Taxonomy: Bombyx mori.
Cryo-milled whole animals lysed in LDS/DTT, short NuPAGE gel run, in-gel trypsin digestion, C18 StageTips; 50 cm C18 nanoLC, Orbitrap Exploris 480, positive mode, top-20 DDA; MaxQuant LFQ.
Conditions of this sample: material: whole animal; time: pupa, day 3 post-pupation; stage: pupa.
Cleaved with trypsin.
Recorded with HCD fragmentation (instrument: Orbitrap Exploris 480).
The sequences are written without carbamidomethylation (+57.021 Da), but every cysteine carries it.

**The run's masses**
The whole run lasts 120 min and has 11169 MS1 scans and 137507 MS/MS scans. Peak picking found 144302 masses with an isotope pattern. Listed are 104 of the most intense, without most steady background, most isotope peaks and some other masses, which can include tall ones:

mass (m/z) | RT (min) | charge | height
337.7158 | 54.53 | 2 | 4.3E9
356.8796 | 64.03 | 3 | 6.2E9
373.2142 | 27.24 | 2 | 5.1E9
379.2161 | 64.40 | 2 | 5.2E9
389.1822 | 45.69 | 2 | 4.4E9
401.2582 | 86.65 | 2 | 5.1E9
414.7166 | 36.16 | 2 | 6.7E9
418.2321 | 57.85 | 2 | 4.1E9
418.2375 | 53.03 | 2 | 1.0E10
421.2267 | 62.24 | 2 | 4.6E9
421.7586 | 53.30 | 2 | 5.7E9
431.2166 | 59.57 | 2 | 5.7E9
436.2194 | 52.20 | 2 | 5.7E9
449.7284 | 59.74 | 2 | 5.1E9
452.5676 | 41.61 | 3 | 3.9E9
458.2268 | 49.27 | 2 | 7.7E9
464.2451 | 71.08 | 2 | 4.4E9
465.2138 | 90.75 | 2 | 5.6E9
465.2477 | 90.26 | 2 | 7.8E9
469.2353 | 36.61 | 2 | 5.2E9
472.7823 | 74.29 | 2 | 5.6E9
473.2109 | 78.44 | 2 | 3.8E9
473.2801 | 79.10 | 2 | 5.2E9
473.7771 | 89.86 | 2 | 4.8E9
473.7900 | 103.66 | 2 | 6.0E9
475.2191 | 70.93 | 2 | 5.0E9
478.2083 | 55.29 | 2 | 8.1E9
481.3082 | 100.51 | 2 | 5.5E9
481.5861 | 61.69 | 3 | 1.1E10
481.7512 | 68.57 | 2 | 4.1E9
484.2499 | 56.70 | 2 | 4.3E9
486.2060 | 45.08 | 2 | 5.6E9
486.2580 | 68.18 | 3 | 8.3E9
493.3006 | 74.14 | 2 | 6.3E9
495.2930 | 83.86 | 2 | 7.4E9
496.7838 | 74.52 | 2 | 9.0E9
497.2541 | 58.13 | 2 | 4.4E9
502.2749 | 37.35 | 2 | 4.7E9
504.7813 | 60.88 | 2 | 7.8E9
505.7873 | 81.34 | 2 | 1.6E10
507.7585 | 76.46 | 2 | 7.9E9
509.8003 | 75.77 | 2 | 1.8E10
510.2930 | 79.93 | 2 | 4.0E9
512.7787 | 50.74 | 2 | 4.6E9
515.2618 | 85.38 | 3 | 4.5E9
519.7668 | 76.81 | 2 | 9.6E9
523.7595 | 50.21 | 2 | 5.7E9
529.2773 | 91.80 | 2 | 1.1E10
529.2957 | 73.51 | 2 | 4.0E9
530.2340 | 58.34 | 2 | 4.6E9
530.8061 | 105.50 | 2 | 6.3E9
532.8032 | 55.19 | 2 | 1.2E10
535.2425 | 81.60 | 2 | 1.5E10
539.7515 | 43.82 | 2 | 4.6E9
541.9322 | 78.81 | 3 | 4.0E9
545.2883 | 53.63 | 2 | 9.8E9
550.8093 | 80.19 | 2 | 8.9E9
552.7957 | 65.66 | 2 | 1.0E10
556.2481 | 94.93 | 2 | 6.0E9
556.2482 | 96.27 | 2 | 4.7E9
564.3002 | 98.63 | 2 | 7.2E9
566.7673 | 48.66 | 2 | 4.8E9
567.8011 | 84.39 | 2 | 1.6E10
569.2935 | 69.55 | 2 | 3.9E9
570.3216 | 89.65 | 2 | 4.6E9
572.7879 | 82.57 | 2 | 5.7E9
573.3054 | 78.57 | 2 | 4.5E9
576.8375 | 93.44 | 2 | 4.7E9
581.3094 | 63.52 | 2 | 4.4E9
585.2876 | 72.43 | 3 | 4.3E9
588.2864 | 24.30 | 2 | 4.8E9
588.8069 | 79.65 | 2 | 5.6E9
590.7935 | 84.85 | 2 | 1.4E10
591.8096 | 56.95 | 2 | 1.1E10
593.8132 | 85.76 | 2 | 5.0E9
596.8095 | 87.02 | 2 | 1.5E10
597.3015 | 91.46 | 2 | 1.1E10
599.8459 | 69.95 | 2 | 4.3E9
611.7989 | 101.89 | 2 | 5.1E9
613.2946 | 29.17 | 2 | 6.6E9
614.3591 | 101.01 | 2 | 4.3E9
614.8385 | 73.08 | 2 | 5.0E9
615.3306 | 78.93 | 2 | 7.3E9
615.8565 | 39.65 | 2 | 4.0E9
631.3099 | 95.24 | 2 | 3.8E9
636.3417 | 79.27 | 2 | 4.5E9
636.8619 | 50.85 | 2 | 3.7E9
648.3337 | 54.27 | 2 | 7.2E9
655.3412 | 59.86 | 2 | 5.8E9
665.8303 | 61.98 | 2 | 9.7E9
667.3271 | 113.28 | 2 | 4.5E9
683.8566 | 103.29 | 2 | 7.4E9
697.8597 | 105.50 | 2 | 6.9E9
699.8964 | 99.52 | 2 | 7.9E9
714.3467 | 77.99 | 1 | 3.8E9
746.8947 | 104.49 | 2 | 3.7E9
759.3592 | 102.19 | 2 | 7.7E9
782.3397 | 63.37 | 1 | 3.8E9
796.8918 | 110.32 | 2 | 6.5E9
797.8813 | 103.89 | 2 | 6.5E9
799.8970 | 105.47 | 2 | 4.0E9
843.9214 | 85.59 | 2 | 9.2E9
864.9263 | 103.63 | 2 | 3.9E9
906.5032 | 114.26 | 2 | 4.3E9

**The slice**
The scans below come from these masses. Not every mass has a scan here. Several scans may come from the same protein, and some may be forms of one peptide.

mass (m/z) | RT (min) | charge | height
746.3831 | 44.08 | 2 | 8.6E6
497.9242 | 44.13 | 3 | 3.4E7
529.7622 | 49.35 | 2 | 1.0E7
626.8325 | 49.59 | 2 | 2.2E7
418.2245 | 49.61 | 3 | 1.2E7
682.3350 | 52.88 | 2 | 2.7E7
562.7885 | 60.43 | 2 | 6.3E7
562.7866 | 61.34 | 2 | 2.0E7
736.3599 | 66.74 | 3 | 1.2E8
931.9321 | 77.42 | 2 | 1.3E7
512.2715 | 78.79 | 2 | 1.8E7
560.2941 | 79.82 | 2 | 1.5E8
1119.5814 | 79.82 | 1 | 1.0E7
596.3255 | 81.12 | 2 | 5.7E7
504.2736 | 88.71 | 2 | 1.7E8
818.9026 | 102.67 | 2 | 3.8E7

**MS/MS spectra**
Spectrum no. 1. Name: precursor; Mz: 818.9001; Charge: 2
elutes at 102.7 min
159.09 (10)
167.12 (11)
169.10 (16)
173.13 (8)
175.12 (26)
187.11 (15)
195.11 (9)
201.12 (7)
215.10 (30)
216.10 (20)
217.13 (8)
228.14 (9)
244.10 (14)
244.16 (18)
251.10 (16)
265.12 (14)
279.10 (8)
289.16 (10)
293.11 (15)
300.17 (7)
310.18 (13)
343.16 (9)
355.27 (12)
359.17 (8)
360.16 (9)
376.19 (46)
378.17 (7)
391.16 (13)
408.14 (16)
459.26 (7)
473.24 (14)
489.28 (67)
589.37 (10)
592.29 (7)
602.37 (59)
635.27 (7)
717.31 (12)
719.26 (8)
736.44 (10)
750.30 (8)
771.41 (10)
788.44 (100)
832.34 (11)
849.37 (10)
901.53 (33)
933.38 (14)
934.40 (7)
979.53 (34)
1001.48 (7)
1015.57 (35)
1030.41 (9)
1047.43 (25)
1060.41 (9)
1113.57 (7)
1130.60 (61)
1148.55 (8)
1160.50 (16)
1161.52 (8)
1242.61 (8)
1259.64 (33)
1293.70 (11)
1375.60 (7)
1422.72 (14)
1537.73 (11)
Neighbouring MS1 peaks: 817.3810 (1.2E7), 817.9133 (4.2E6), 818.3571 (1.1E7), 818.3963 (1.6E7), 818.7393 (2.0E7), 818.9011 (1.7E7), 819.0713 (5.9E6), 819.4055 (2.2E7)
Peak assignments:
- 175.12: y1
- 289.16: y2
- 376.19: y3
- 489.28: y4
- 602.37: y5
- 788.44: y6
- 901.53: y7
- 1015.57: y8
- 1130.60: y9
- 1259.64: y10
- 1422.72: y11
- 1537.73: y12
- 215.10: b2
- 378.17: b3
- 849.37: b7
- 359.17: y3-NH3
- 771.41: y6-NH3
- 1113.57: y9-NH3
- 1242.61: y10-NH3
- 360.16: b3-H2O
- 719.26: b6-NH3
- 832.34: b7-NH3
- 187.11: a2
- 173.13: internal LS-CO
- 201.12: internal LS
- 228.14: internal NL
- 251.10: internal DY-CO
- 265.12: internal YE-CO
- 279.10: internal DY
- 293.11: internal YE
- 300.17: internal LW
- 343.16: internal DNL
- 408.14: internal DYE
- 159.09: imm W
Shortlist: {"VDYEDNLWILSNR": "firm"}
Further peaks fit a co-eluting peptide: KILSFFQDVSQLNTDDEYYK (3+, m/z 818.40): y2 310.18, b3 355.27, y3 473.24, b5 589.37, y5 717.31, b6 736.44, b8 979.53, y8 1047.43, y11 1375.60

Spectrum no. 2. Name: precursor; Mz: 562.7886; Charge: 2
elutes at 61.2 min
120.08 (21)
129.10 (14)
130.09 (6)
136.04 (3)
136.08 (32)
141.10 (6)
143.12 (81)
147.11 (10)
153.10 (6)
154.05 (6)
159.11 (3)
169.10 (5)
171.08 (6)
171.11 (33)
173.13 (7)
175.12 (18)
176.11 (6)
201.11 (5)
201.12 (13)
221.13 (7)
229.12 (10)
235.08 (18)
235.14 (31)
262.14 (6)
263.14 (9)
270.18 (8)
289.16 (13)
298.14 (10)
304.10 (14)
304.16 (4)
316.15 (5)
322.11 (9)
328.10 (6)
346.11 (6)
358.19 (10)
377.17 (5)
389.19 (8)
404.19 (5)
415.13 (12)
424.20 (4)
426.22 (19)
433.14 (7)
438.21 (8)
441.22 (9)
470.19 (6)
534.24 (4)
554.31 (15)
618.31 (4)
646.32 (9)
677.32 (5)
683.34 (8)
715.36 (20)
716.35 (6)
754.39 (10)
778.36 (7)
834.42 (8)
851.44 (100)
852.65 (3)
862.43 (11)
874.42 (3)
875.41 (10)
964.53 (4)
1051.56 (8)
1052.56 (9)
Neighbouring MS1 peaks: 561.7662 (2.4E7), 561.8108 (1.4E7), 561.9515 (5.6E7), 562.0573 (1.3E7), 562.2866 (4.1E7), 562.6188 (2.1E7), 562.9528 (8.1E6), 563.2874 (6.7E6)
Peak assignments:
- 147.11: y1
- 618.31: y5
- 715.36: y6
- 358.19: y6++
- 862.43: y7
- 263.14: b2
- 129.10: y1-H2O
- 130.09: y1-NH3
- 235.14: a2
- 120.08: imm F
- 136.08: imm Y
Shortlist: {"YVFPEDQVK": "good"}
Further peaks fit a co-eluting peptide: GIVESM(+15.99)SIPAEIHER (3+, m/z 561.95): b2 171.11, y1 175.12, b3 270.18, y2 304.16, y3 441.22, y4 554.31, y5 683.34, y6 754.39, y7 851.44, y8 964.53, y9 1051.56

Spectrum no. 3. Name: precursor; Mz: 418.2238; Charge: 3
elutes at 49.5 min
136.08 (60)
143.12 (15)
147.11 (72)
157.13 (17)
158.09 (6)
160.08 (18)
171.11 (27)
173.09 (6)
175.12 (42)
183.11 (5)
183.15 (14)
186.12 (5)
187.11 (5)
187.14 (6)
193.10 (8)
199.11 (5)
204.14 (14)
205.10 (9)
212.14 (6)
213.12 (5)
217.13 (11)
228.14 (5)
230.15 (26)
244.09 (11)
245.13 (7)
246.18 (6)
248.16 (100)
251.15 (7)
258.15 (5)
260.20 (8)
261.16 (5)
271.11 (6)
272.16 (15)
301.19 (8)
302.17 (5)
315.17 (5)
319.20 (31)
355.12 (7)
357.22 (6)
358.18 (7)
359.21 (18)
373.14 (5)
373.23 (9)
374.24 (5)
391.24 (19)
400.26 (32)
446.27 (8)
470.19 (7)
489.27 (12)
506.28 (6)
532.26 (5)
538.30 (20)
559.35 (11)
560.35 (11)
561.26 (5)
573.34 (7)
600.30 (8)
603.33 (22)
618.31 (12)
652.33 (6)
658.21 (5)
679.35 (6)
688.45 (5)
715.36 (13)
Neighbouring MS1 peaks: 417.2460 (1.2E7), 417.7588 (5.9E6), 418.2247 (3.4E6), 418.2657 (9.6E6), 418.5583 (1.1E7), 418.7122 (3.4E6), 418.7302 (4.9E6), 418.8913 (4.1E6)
Against scan 2, this peptide measures about 128.09 Da heavier. Recurring here: that scan's y1, y5, y6 and y6++. Shifted by that mass: scan 2's b2 to 391.24 (b3 here).
Peak assignments:
- 147.11: y1
- 246.18: y2
- 374.24: y3
- 489.27: y4
- 618.31: y5
- 715.36: y6
- 358.18: y6++
- 391.24: b3
- 538.30: b4
- 357.22: y3-NH3
- 600.30: y5-H2O
- 373.23: b3-H2O
- 355.12: internal EDQ-H2O
- 373.14: internal EDQ
- 470.19: internal PEDQ
- 136.08: imm Y
Shortlist: {"KYVFPEDQVK": "firm"}

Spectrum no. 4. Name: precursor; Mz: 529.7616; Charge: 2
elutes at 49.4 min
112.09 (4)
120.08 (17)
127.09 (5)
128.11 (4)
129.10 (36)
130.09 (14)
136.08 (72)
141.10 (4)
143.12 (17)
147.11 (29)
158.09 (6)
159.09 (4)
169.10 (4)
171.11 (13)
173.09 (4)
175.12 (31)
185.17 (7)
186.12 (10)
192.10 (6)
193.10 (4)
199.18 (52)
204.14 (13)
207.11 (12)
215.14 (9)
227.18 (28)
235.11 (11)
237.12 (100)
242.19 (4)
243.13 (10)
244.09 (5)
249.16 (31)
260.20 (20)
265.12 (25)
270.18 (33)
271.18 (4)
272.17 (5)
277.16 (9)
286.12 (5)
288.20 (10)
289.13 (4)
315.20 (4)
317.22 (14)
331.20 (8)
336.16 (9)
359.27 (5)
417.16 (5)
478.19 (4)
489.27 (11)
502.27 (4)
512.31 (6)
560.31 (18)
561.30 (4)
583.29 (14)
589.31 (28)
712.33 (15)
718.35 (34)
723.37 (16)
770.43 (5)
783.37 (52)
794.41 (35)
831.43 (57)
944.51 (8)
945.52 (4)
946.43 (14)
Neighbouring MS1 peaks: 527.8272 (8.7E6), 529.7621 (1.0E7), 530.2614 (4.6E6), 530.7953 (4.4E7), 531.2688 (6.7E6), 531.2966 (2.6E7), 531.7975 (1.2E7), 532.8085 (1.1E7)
Peak assignments:
- 147.11: y1
- 204.14: y2
- 317.22: y3
- 489.27: y5
- 560.31: y6
- 723.37: y7
- 794.41: y8
- 265.12: b2
- 336.16: b3
- 129.10: y1-H2O
- 130.09: y1-NH3
- 186.12: y2-H2O
- 237.12: a2
- 244.09: internal AGD
- 136.08: imm Y
Shortlist: {"TYAYAGDLGK": "firm"}

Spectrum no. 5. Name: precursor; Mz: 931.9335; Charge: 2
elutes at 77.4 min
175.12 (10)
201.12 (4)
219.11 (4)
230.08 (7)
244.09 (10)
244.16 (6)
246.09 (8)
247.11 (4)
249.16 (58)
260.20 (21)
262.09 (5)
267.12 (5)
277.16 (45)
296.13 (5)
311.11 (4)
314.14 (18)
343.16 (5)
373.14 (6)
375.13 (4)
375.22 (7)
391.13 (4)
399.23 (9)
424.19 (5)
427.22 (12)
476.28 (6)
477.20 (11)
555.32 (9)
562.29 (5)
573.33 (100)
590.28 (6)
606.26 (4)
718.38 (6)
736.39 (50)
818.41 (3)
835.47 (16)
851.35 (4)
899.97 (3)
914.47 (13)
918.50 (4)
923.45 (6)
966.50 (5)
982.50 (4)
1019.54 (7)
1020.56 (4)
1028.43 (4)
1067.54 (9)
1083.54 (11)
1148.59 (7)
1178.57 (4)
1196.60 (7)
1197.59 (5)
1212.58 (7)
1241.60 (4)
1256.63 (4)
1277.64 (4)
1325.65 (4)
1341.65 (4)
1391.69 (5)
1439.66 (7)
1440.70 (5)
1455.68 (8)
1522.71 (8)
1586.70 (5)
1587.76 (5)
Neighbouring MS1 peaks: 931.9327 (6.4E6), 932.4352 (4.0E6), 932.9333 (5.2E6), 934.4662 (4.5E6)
Peak assignments:
- 260.20: y2
- 375.22: y3
- 476.28: y4
- 573.33: y5
- 736.39: y6
- 835.47: y7
- 966.50: y8
- 1067.54: y9
- 1196.60: y10
- 1325.65: y11
- 1439.66: y12
- 1586.70: y13
- 277.16: b2
- 424.19: b3
- 555.32: y5-H2O
- 718.38: y6-H2O
- 1178.57: y10-H2O
- 590.28: y10-NH3++
- 1522.71: y13-CH4SO
- 249.16: a2
- 244.09: internal NE
- 262.09: internal M(+15.99)N
- 296.13: internal PTD-H2O
- 311.11: internal YM(+15.99)
- 314.14: internal PTD
- 373.14: internal NEE
- 427.22: internal PTDI
- 477.20: internal YPTD
Shortlist: {"IYM(+15.99)NEETMVYPTDIK": "good", "IYMNEETM(+15.99)VYPTDIK": "speculative"}

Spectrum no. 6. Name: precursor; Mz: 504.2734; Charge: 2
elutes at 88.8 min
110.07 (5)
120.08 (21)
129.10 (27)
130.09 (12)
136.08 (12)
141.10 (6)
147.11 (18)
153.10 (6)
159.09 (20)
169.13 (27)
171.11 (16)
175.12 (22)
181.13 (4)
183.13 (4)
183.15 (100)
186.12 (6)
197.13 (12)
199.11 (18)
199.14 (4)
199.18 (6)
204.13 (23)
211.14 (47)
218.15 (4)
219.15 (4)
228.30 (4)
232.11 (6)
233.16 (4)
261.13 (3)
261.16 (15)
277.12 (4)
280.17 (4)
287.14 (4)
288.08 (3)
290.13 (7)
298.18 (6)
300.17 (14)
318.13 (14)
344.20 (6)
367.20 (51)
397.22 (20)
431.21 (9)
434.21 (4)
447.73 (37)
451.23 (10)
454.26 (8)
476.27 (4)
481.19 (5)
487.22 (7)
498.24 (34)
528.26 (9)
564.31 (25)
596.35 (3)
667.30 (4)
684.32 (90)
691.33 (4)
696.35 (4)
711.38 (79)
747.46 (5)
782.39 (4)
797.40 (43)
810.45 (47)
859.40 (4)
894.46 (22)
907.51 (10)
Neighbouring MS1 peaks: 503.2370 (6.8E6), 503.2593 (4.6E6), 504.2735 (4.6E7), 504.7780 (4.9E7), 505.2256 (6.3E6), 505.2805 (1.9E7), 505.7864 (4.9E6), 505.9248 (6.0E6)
Peak assignments:
- 147.11: y1
- 204.13: y2
- 367.20: y3
- 498.24: y4
- 684.32: y5
- 797.40: y6
- 894.46: y7
- 447.73: y7++
- 211.14: b2
- 129.10: y1-H2O
- 130.09: y1-NH3
- 186.12: y2-H2O
- 667.30: y5-NH3
- 183.15: a2
- 290.13: internal WM-CO
- 300.17: internal IW
- 318.13: internal WM
- 397.22: internal PIW
- 431.21: internal IWM
- 481.19: internal WMY
- 691.33: internal PIWMY
- 136.08: imm Y
- 159.09: imm W
Shortlist: {"LPIWMYGK": "firm"}

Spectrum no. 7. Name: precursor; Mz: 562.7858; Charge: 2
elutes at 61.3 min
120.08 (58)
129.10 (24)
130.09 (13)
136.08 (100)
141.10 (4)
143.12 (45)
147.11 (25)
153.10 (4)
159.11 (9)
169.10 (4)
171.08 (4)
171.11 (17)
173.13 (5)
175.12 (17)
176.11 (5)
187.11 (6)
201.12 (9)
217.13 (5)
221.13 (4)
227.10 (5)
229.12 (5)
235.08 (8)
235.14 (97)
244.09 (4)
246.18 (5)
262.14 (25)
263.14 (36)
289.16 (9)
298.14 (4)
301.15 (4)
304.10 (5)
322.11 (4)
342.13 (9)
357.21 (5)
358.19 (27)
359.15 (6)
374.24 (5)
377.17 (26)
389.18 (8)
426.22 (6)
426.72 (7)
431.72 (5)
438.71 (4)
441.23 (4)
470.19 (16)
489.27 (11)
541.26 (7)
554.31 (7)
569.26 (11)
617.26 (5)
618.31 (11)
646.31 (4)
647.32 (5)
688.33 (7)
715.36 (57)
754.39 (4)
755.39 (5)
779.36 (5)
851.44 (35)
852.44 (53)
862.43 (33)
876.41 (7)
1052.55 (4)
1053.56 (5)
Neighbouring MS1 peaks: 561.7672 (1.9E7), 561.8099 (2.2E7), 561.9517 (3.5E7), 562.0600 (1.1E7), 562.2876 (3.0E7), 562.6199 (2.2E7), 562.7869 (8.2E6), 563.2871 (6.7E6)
Same precursor as scan 2 and at about the same time. Recurring here: that scan's b2, y1, y5, y6, y6++ and y7.
Peak assignments:
- 147.11: y1
- 246.18: y2
- 374.24: y3
- 489.27: y4
- 618.31: y5
- 715.36: y6
- 358.19: y6++
- 862.43: y7
- 431.72: y7++
- 263.14: b2
- 129.10: y1-H2O
- 130.09: y1-NH3
- 357.21: y3-NH3
- 235.14: a2
- 227.10: internal PE
- 244.09: internal DQ
- 342.13: internal PED
- 470.19: internal PEDQ
- 569.26: internal PEDQV
- 120.08: imm F
- 136.08: imm Y
Shortlist: {"YVFPEDQVK": "firm"}
Further peaks fit a co-eluting peptide: GIVESM(+15.99)SIPAEIHER (3+, m/z 561.95): b2 171.11, y1 175.12, y3 441.23, y4 554.31, y6 754.39, y7 851.44

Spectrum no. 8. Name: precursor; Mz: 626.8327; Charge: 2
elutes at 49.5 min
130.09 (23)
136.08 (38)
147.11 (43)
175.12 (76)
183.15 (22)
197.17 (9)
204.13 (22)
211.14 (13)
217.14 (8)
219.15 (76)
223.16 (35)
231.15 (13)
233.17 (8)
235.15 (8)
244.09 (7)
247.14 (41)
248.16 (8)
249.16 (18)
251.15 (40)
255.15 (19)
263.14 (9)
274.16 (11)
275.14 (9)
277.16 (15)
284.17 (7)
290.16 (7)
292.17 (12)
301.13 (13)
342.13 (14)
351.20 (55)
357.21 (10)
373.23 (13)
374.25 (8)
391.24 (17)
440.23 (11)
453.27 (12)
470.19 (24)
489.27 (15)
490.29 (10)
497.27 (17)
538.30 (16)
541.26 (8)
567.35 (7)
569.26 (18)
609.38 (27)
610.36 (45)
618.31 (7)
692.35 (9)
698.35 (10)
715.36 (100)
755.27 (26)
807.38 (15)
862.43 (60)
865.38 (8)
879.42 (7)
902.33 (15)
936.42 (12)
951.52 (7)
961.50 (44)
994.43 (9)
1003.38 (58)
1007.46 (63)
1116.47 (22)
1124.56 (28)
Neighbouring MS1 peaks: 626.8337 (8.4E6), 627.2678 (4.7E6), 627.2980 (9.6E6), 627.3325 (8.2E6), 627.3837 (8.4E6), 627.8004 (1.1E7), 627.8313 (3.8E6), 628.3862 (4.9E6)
The same neutral mass as scan 3, in a different charge state and at about the same time. The peaks in common include that scan's b3, b4, y1, y4, y5 and y6.
Peak assignments:
- 147.11: y1
- 489.27: y4
- 618.31: y5
- 715.36: y6
- 862.43: y7
- 961.50: y8
- 1124.56: y9
- 292.17: b2
- 391.24: b3
- 538.30: b4
- 879.42: b7
- 130.09: y1-NH3
- 357.21: y3-NH3
- 274.16: b2-H2O
- 275.14: b2-NH3
- 373.23: b3-H2O
- 342.13: internal PED
- 470.19: internal PEDQ
- 569.26: internal PEDQV
- 136.08: imm Y
Shortlist: {"KYVFPEDQVK": "firm"}
Further peaks fit a co-eluting peptide: FVAEDSDLETK (2+, m/z 627.30): b2 247.14, y2 248.16, y4 490.29, y6 692.35, y7 807.38, y8 936.42, y9 1007.46

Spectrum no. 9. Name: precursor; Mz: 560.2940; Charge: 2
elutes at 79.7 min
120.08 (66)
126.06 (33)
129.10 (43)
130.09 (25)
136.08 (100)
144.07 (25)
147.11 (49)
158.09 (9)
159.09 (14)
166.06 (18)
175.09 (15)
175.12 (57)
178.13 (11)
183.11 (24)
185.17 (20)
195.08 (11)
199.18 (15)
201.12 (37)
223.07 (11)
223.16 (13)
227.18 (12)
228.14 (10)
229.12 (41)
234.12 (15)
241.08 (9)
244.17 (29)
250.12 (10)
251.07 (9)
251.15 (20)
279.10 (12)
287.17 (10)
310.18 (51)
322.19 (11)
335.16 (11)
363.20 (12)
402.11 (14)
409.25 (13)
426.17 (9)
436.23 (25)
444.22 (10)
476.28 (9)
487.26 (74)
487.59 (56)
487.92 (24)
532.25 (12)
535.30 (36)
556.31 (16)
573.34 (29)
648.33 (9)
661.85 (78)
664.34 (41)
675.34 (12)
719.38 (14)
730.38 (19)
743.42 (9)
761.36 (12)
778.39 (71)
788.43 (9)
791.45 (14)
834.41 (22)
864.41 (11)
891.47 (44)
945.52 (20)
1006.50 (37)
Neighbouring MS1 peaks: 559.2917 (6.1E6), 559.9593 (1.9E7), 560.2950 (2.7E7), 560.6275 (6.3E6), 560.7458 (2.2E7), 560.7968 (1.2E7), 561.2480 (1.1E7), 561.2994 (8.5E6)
Peak assignments:
- 175.12: y1
- 322.19: y2
- 436.23: y3
- 535.30: y4
- 664.34: y5
- 778.39: y6
- 891.47: y7
- 1006.50: y8
- 229.12: b2
- 158.09: y1-NH3
- 761.36: y6-NH3
- 201.12: a2
- 120.08: imm F
Shortlist: {"LDLNEVNFR": "firm"}

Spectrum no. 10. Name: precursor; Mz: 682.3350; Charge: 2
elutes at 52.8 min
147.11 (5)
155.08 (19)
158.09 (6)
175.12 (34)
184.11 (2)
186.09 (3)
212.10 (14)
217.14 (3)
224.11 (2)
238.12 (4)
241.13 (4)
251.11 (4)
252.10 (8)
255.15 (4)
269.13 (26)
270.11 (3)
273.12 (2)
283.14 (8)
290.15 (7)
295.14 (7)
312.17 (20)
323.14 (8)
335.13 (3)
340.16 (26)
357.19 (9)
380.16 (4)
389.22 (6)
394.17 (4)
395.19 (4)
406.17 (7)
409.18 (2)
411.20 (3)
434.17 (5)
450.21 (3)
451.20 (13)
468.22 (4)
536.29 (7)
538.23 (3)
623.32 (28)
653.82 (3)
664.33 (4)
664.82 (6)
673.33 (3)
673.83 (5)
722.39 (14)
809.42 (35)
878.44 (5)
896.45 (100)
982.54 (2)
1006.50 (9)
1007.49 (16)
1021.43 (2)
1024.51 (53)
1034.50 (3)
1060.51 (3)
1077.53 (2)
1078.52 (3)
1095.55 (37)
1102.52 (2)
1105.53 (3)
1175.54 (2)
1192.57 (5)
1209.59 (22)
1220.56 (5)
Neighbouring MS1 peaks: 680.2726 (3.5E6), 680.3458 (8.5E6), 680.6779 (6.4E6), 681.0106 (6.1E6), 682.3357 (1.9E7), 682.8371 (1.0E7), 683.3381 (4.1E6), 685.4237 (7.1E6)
Peak assignments:
- 175.12: y1
- 290.15: y2
- 389.22: y3
- 536.29: y4
- 623.32: y5
- 722.39: y6
- 809.42: y7
- 896.45: y8
- 1024.51: y9
- 1095.55: y10
- 1209.59: y11
- 653.82: y12++
- 155.08: b2
- 269.13: b3
- 340.16: b4
- 468.22: b5
- 158.09: y1-NH3
- 273.12: y2-NH3
- 878.44: y8-H2O
- 1006.50: y9-H2O
- 1007.49: y9-NH3
- 1077.53: y10-H2O
- 1078.52: y10-NH3
- 1192.57: y11-NH3
- 251.11: b3-H2O
- 252.10: b3-NH3
- 323.14: b4-NH3
- 450.21: b5-H2O
- 451.20: b5-NH3
- 538.23: b6-NH3
- 241.13: a3
- 312.17: a4
- 673.33: precursor-H2O++
- 673.83: precursor-NH3++
- 184.11: internal PN-CO
- 186.09: internal NA
- 212.10: internal PN
- 283.14: internal PNA
- 411.20: internal PNAQ
Shortlist: {"GPNAQSSVSFVDR": "firm"}

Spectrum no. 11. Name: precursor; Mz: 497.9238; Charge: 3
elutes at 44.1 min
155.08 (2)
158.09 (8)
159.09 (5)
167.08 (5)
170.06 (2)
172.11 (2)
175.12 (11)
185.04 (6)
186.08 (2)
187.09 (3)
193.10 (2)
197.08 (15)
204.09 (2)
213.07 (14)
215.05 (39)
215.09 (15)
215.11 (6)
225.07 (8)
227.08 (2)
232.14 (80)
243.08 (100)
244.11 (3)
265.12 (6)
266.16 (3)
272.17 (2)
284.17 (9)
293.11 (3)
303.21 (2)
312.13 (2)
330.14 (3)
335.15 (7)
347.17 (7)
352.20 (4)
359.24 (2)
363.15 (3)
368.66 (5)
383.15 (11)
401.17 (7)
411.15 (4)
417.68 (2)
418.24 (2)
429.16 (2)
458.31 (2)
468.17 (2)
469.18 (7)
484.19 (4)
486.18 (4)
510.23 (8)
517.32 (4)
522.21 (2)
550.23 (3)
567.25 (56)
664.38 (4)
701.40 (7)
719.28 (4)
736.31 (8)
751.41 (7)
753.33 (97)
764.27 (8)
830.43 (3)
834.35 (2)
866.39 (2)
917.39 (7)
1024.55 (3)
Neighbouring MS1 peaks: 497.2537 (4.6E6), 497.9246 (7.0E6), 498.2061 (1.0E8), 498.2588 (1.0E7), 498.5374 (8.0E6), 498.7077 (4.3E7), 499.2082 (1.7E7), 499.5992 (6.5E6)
Against scan 10, the neutral mass is about 128.09 Da heavier. Recurring here: that scan's b2. Shifted by that mass: scan 10's y1 to 303.21 (y2 here), y2 to 418.24 (y3 here), y3 to 517.32 (y4 here), y4 to 664.38 (y5 here), y5 to 751.41 (y6 here).
Peak assignments:
- 303.21: y2
- 418.24: y3
- 517.32: y4
- 664.38: y5
- 751.41: y6
- 1024.55: y9
- 155.08: b2
Shortlist: {"GPNAQSSVSFVDRK": "good"}

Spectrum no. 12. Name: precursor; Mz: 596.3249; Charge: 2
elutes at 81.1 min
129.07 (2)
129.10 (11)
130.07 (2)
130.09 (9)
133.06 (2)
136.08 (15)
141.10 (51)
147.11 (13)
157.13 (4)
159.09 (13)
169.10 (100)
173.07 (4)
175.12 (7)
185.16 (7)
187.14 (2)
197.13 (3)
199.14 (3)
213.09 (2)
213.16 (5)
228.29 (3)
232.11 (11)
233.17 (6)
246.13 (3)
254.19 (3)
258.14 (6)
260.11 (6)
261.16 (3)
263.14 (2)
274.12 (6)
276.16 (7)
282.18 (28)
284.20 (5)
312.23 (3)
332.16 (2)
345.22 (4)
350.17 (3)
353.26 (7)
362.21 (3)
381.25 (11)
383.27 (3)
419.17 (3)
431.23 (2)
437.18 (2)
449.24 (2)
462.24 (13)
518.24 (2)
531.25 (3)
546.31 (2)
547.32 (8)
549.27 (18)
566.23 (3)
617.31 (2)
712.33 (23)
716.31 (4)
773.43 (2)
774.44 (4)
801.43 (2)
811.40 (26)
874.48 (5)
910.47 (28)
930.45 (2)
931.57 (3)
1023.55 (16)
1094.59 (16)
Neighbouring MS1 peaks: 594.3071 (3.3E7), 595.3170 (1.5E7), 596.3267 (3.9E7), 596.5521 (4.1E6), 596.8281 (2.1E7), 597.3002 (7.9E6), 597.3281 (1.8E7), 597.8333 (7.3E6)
Peak assignments:
- 147.11: y1
- 276.16: y2
- 462.24: y3
- 549.27: y4
- 712.33: y5
- 811.40: y6
- 910.47: y7
- 1023.55: y8
- 1094.59: y9
- 169.10: b2
- 282.18: b3
- 381.25: b4
- 129.10: y1-H2O
- 130.09: y1-NH3
- 258.14: y2-H2O
- 531.25: y4-H2O
- 141.10: a2
- 254.19: a3
- 353.26: a4
- 185.16: internal IV-CO
- 199.14: internal VV
- 213.16: internal IV
- 246.13: internal SW-CO
- 263.14: internal VY
- 274.12: internal SW
- 284.20: internal AIV
- 312.23: internal IVV
- 332.16: internal VYS-H2O
- 350.17: internal VYS
- 362.21: internal VVY
- 383.27: internal AIVV
- 419.17: internal YSW-H2O
- 437.18: internal YSW
- 136.08: imm Y
- 159.09: imm W
Shortlist: {"PAIVVYSWEK": "firm"}

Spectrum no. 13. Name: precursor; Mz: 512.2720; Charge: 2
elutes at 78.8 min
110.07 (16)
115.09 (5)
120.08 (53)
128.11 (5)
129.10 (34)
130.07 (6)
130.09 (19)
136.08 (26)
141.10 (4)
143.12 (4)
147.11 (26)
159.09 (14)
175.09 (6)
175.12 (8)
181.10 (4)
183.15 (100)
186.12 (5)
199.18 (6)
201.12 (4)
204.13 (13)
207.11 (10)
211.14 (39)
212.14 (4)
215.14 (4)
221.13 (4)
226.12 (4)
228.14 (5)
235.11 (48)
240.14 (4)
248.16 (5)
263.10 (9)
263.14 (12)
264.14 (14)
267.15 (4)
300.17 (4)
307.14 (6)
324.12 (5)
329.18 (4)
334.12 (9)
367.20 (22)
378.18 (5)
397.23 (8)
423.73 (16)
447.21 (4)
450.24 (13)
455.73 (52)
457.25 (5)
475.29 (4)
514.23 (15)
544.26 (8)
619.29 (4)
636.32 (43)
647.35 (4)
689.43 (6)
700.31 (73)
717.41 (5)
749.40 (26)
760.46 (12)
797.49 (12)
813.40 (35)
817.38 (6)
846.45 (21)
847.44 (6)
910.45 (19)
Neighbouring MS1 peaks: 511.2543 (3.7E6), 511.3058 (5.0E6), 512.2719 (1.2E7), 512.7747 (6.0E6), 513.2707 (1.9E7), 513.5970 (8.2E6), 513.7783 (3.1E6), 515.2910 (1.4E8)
Relative to scan 6, this peptide measures about 16.00 Da heavier. Shared peaks include scan 6's b2, y1, y2 and y3. Shifted by that mass, divided by the ion's charge: scan 6's y4 to 514.23, y5 to 700.31, y6 to 813.40, y7 to 910.45, y7++ to 455.73.
Peak assignments:
- 147.11: y1
- 204.13: y2
- 367.20: y3
- 514.23: y4
- 700.31: y5
- 813.40: y6
- 910.45: y7
- 455.73: y7++
- 211.14: b2
- 129.10: y1-H2O
- 130.09: y1-NH3
- 186.12: y2-H2O
- 450.24: y4-CH4SO
- 636.32: y5-CH4SO
- 749.40: y6-CH4SO
- 846.45: y7-CH4SO
- 423.73: y7-CH4SO++
- 183.15: a2
- 300.17: internal IW
- 334.12: internal WM(+15.99)
- 397.23: internal PIW
- 447.21: internal IWM(+15.99)
- 544.26: internal PIWM(+15.99)
- 136.08: imm Y
- 159.09: imm W
Shortlist: {"LPIWM(+15.99)YGK": "firm"}

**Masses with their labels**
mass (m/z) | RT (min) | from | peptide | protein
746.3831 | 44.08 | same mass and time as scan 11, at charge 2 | GPNAQSSVSFVDRK | Yellow-f (A0A0S1NHV8)
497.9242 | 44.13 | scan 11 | GPNAQSSVSFVDRK | Yellow-f (A0A0S1NHV8)
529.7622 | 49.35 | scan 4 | TYAYAGDLGK | Yellow-f (A0A0S1NHV8)
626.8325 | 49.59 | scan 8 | KYVFPEDQVK | Yellow-f (A0A0S1NHV8)
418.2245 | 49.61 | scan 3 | KYVFPEDQVK | Yellow-f (A0A0S1NHV8)
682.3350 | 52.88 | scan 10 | GPNAQSSVSFVDR | Yellow-f (A0A0S1NHV8)
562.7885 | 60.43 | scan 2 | YVFPEDQVK | Yellow-f (A0A0S1NHV8)
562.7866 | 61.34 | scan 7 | YVFPEDQVK | Yellow-f (A0A0S1NHV8)
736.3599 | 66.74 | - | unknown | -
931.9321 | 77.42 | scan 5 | IYM(+15.99)NEETMVYPTDIK (site uncertain) | Yellow-f (A0A0S1NHV8)
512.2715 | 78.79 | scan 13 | LPIWM(+15.99)YGK | Yellow-f (A0A0S1NHV8)
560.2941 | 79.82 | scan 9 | LDLNEVNFR | Yellow-f (A0A0S1NHV8)
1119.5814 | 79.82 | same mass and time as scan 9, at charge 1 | LDLNEVNFR | Yellow-f (A0A0S1NHV8)
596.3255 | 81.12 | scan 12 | PAIVVYSWEK | Yellow-f (A0A0S1NHV8)
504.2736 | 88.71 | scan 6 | LPIWMYGK | Yellow-f (A0A0S1NHV8)
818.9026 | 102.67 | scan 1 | VDYEDNLWILSNR | Yellow-f (A0A0S1NHV8)

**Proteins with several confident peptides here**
- Scans 1, 2, 3, 4, 5, 6, 7, 8, 9, 10, 11, 12 and 13: 10 peptides of Yellow-f (A0A0S1NHV8). These scans cover residues 166-175, 193-212, 299-312 and 344-388 of its 456 residues.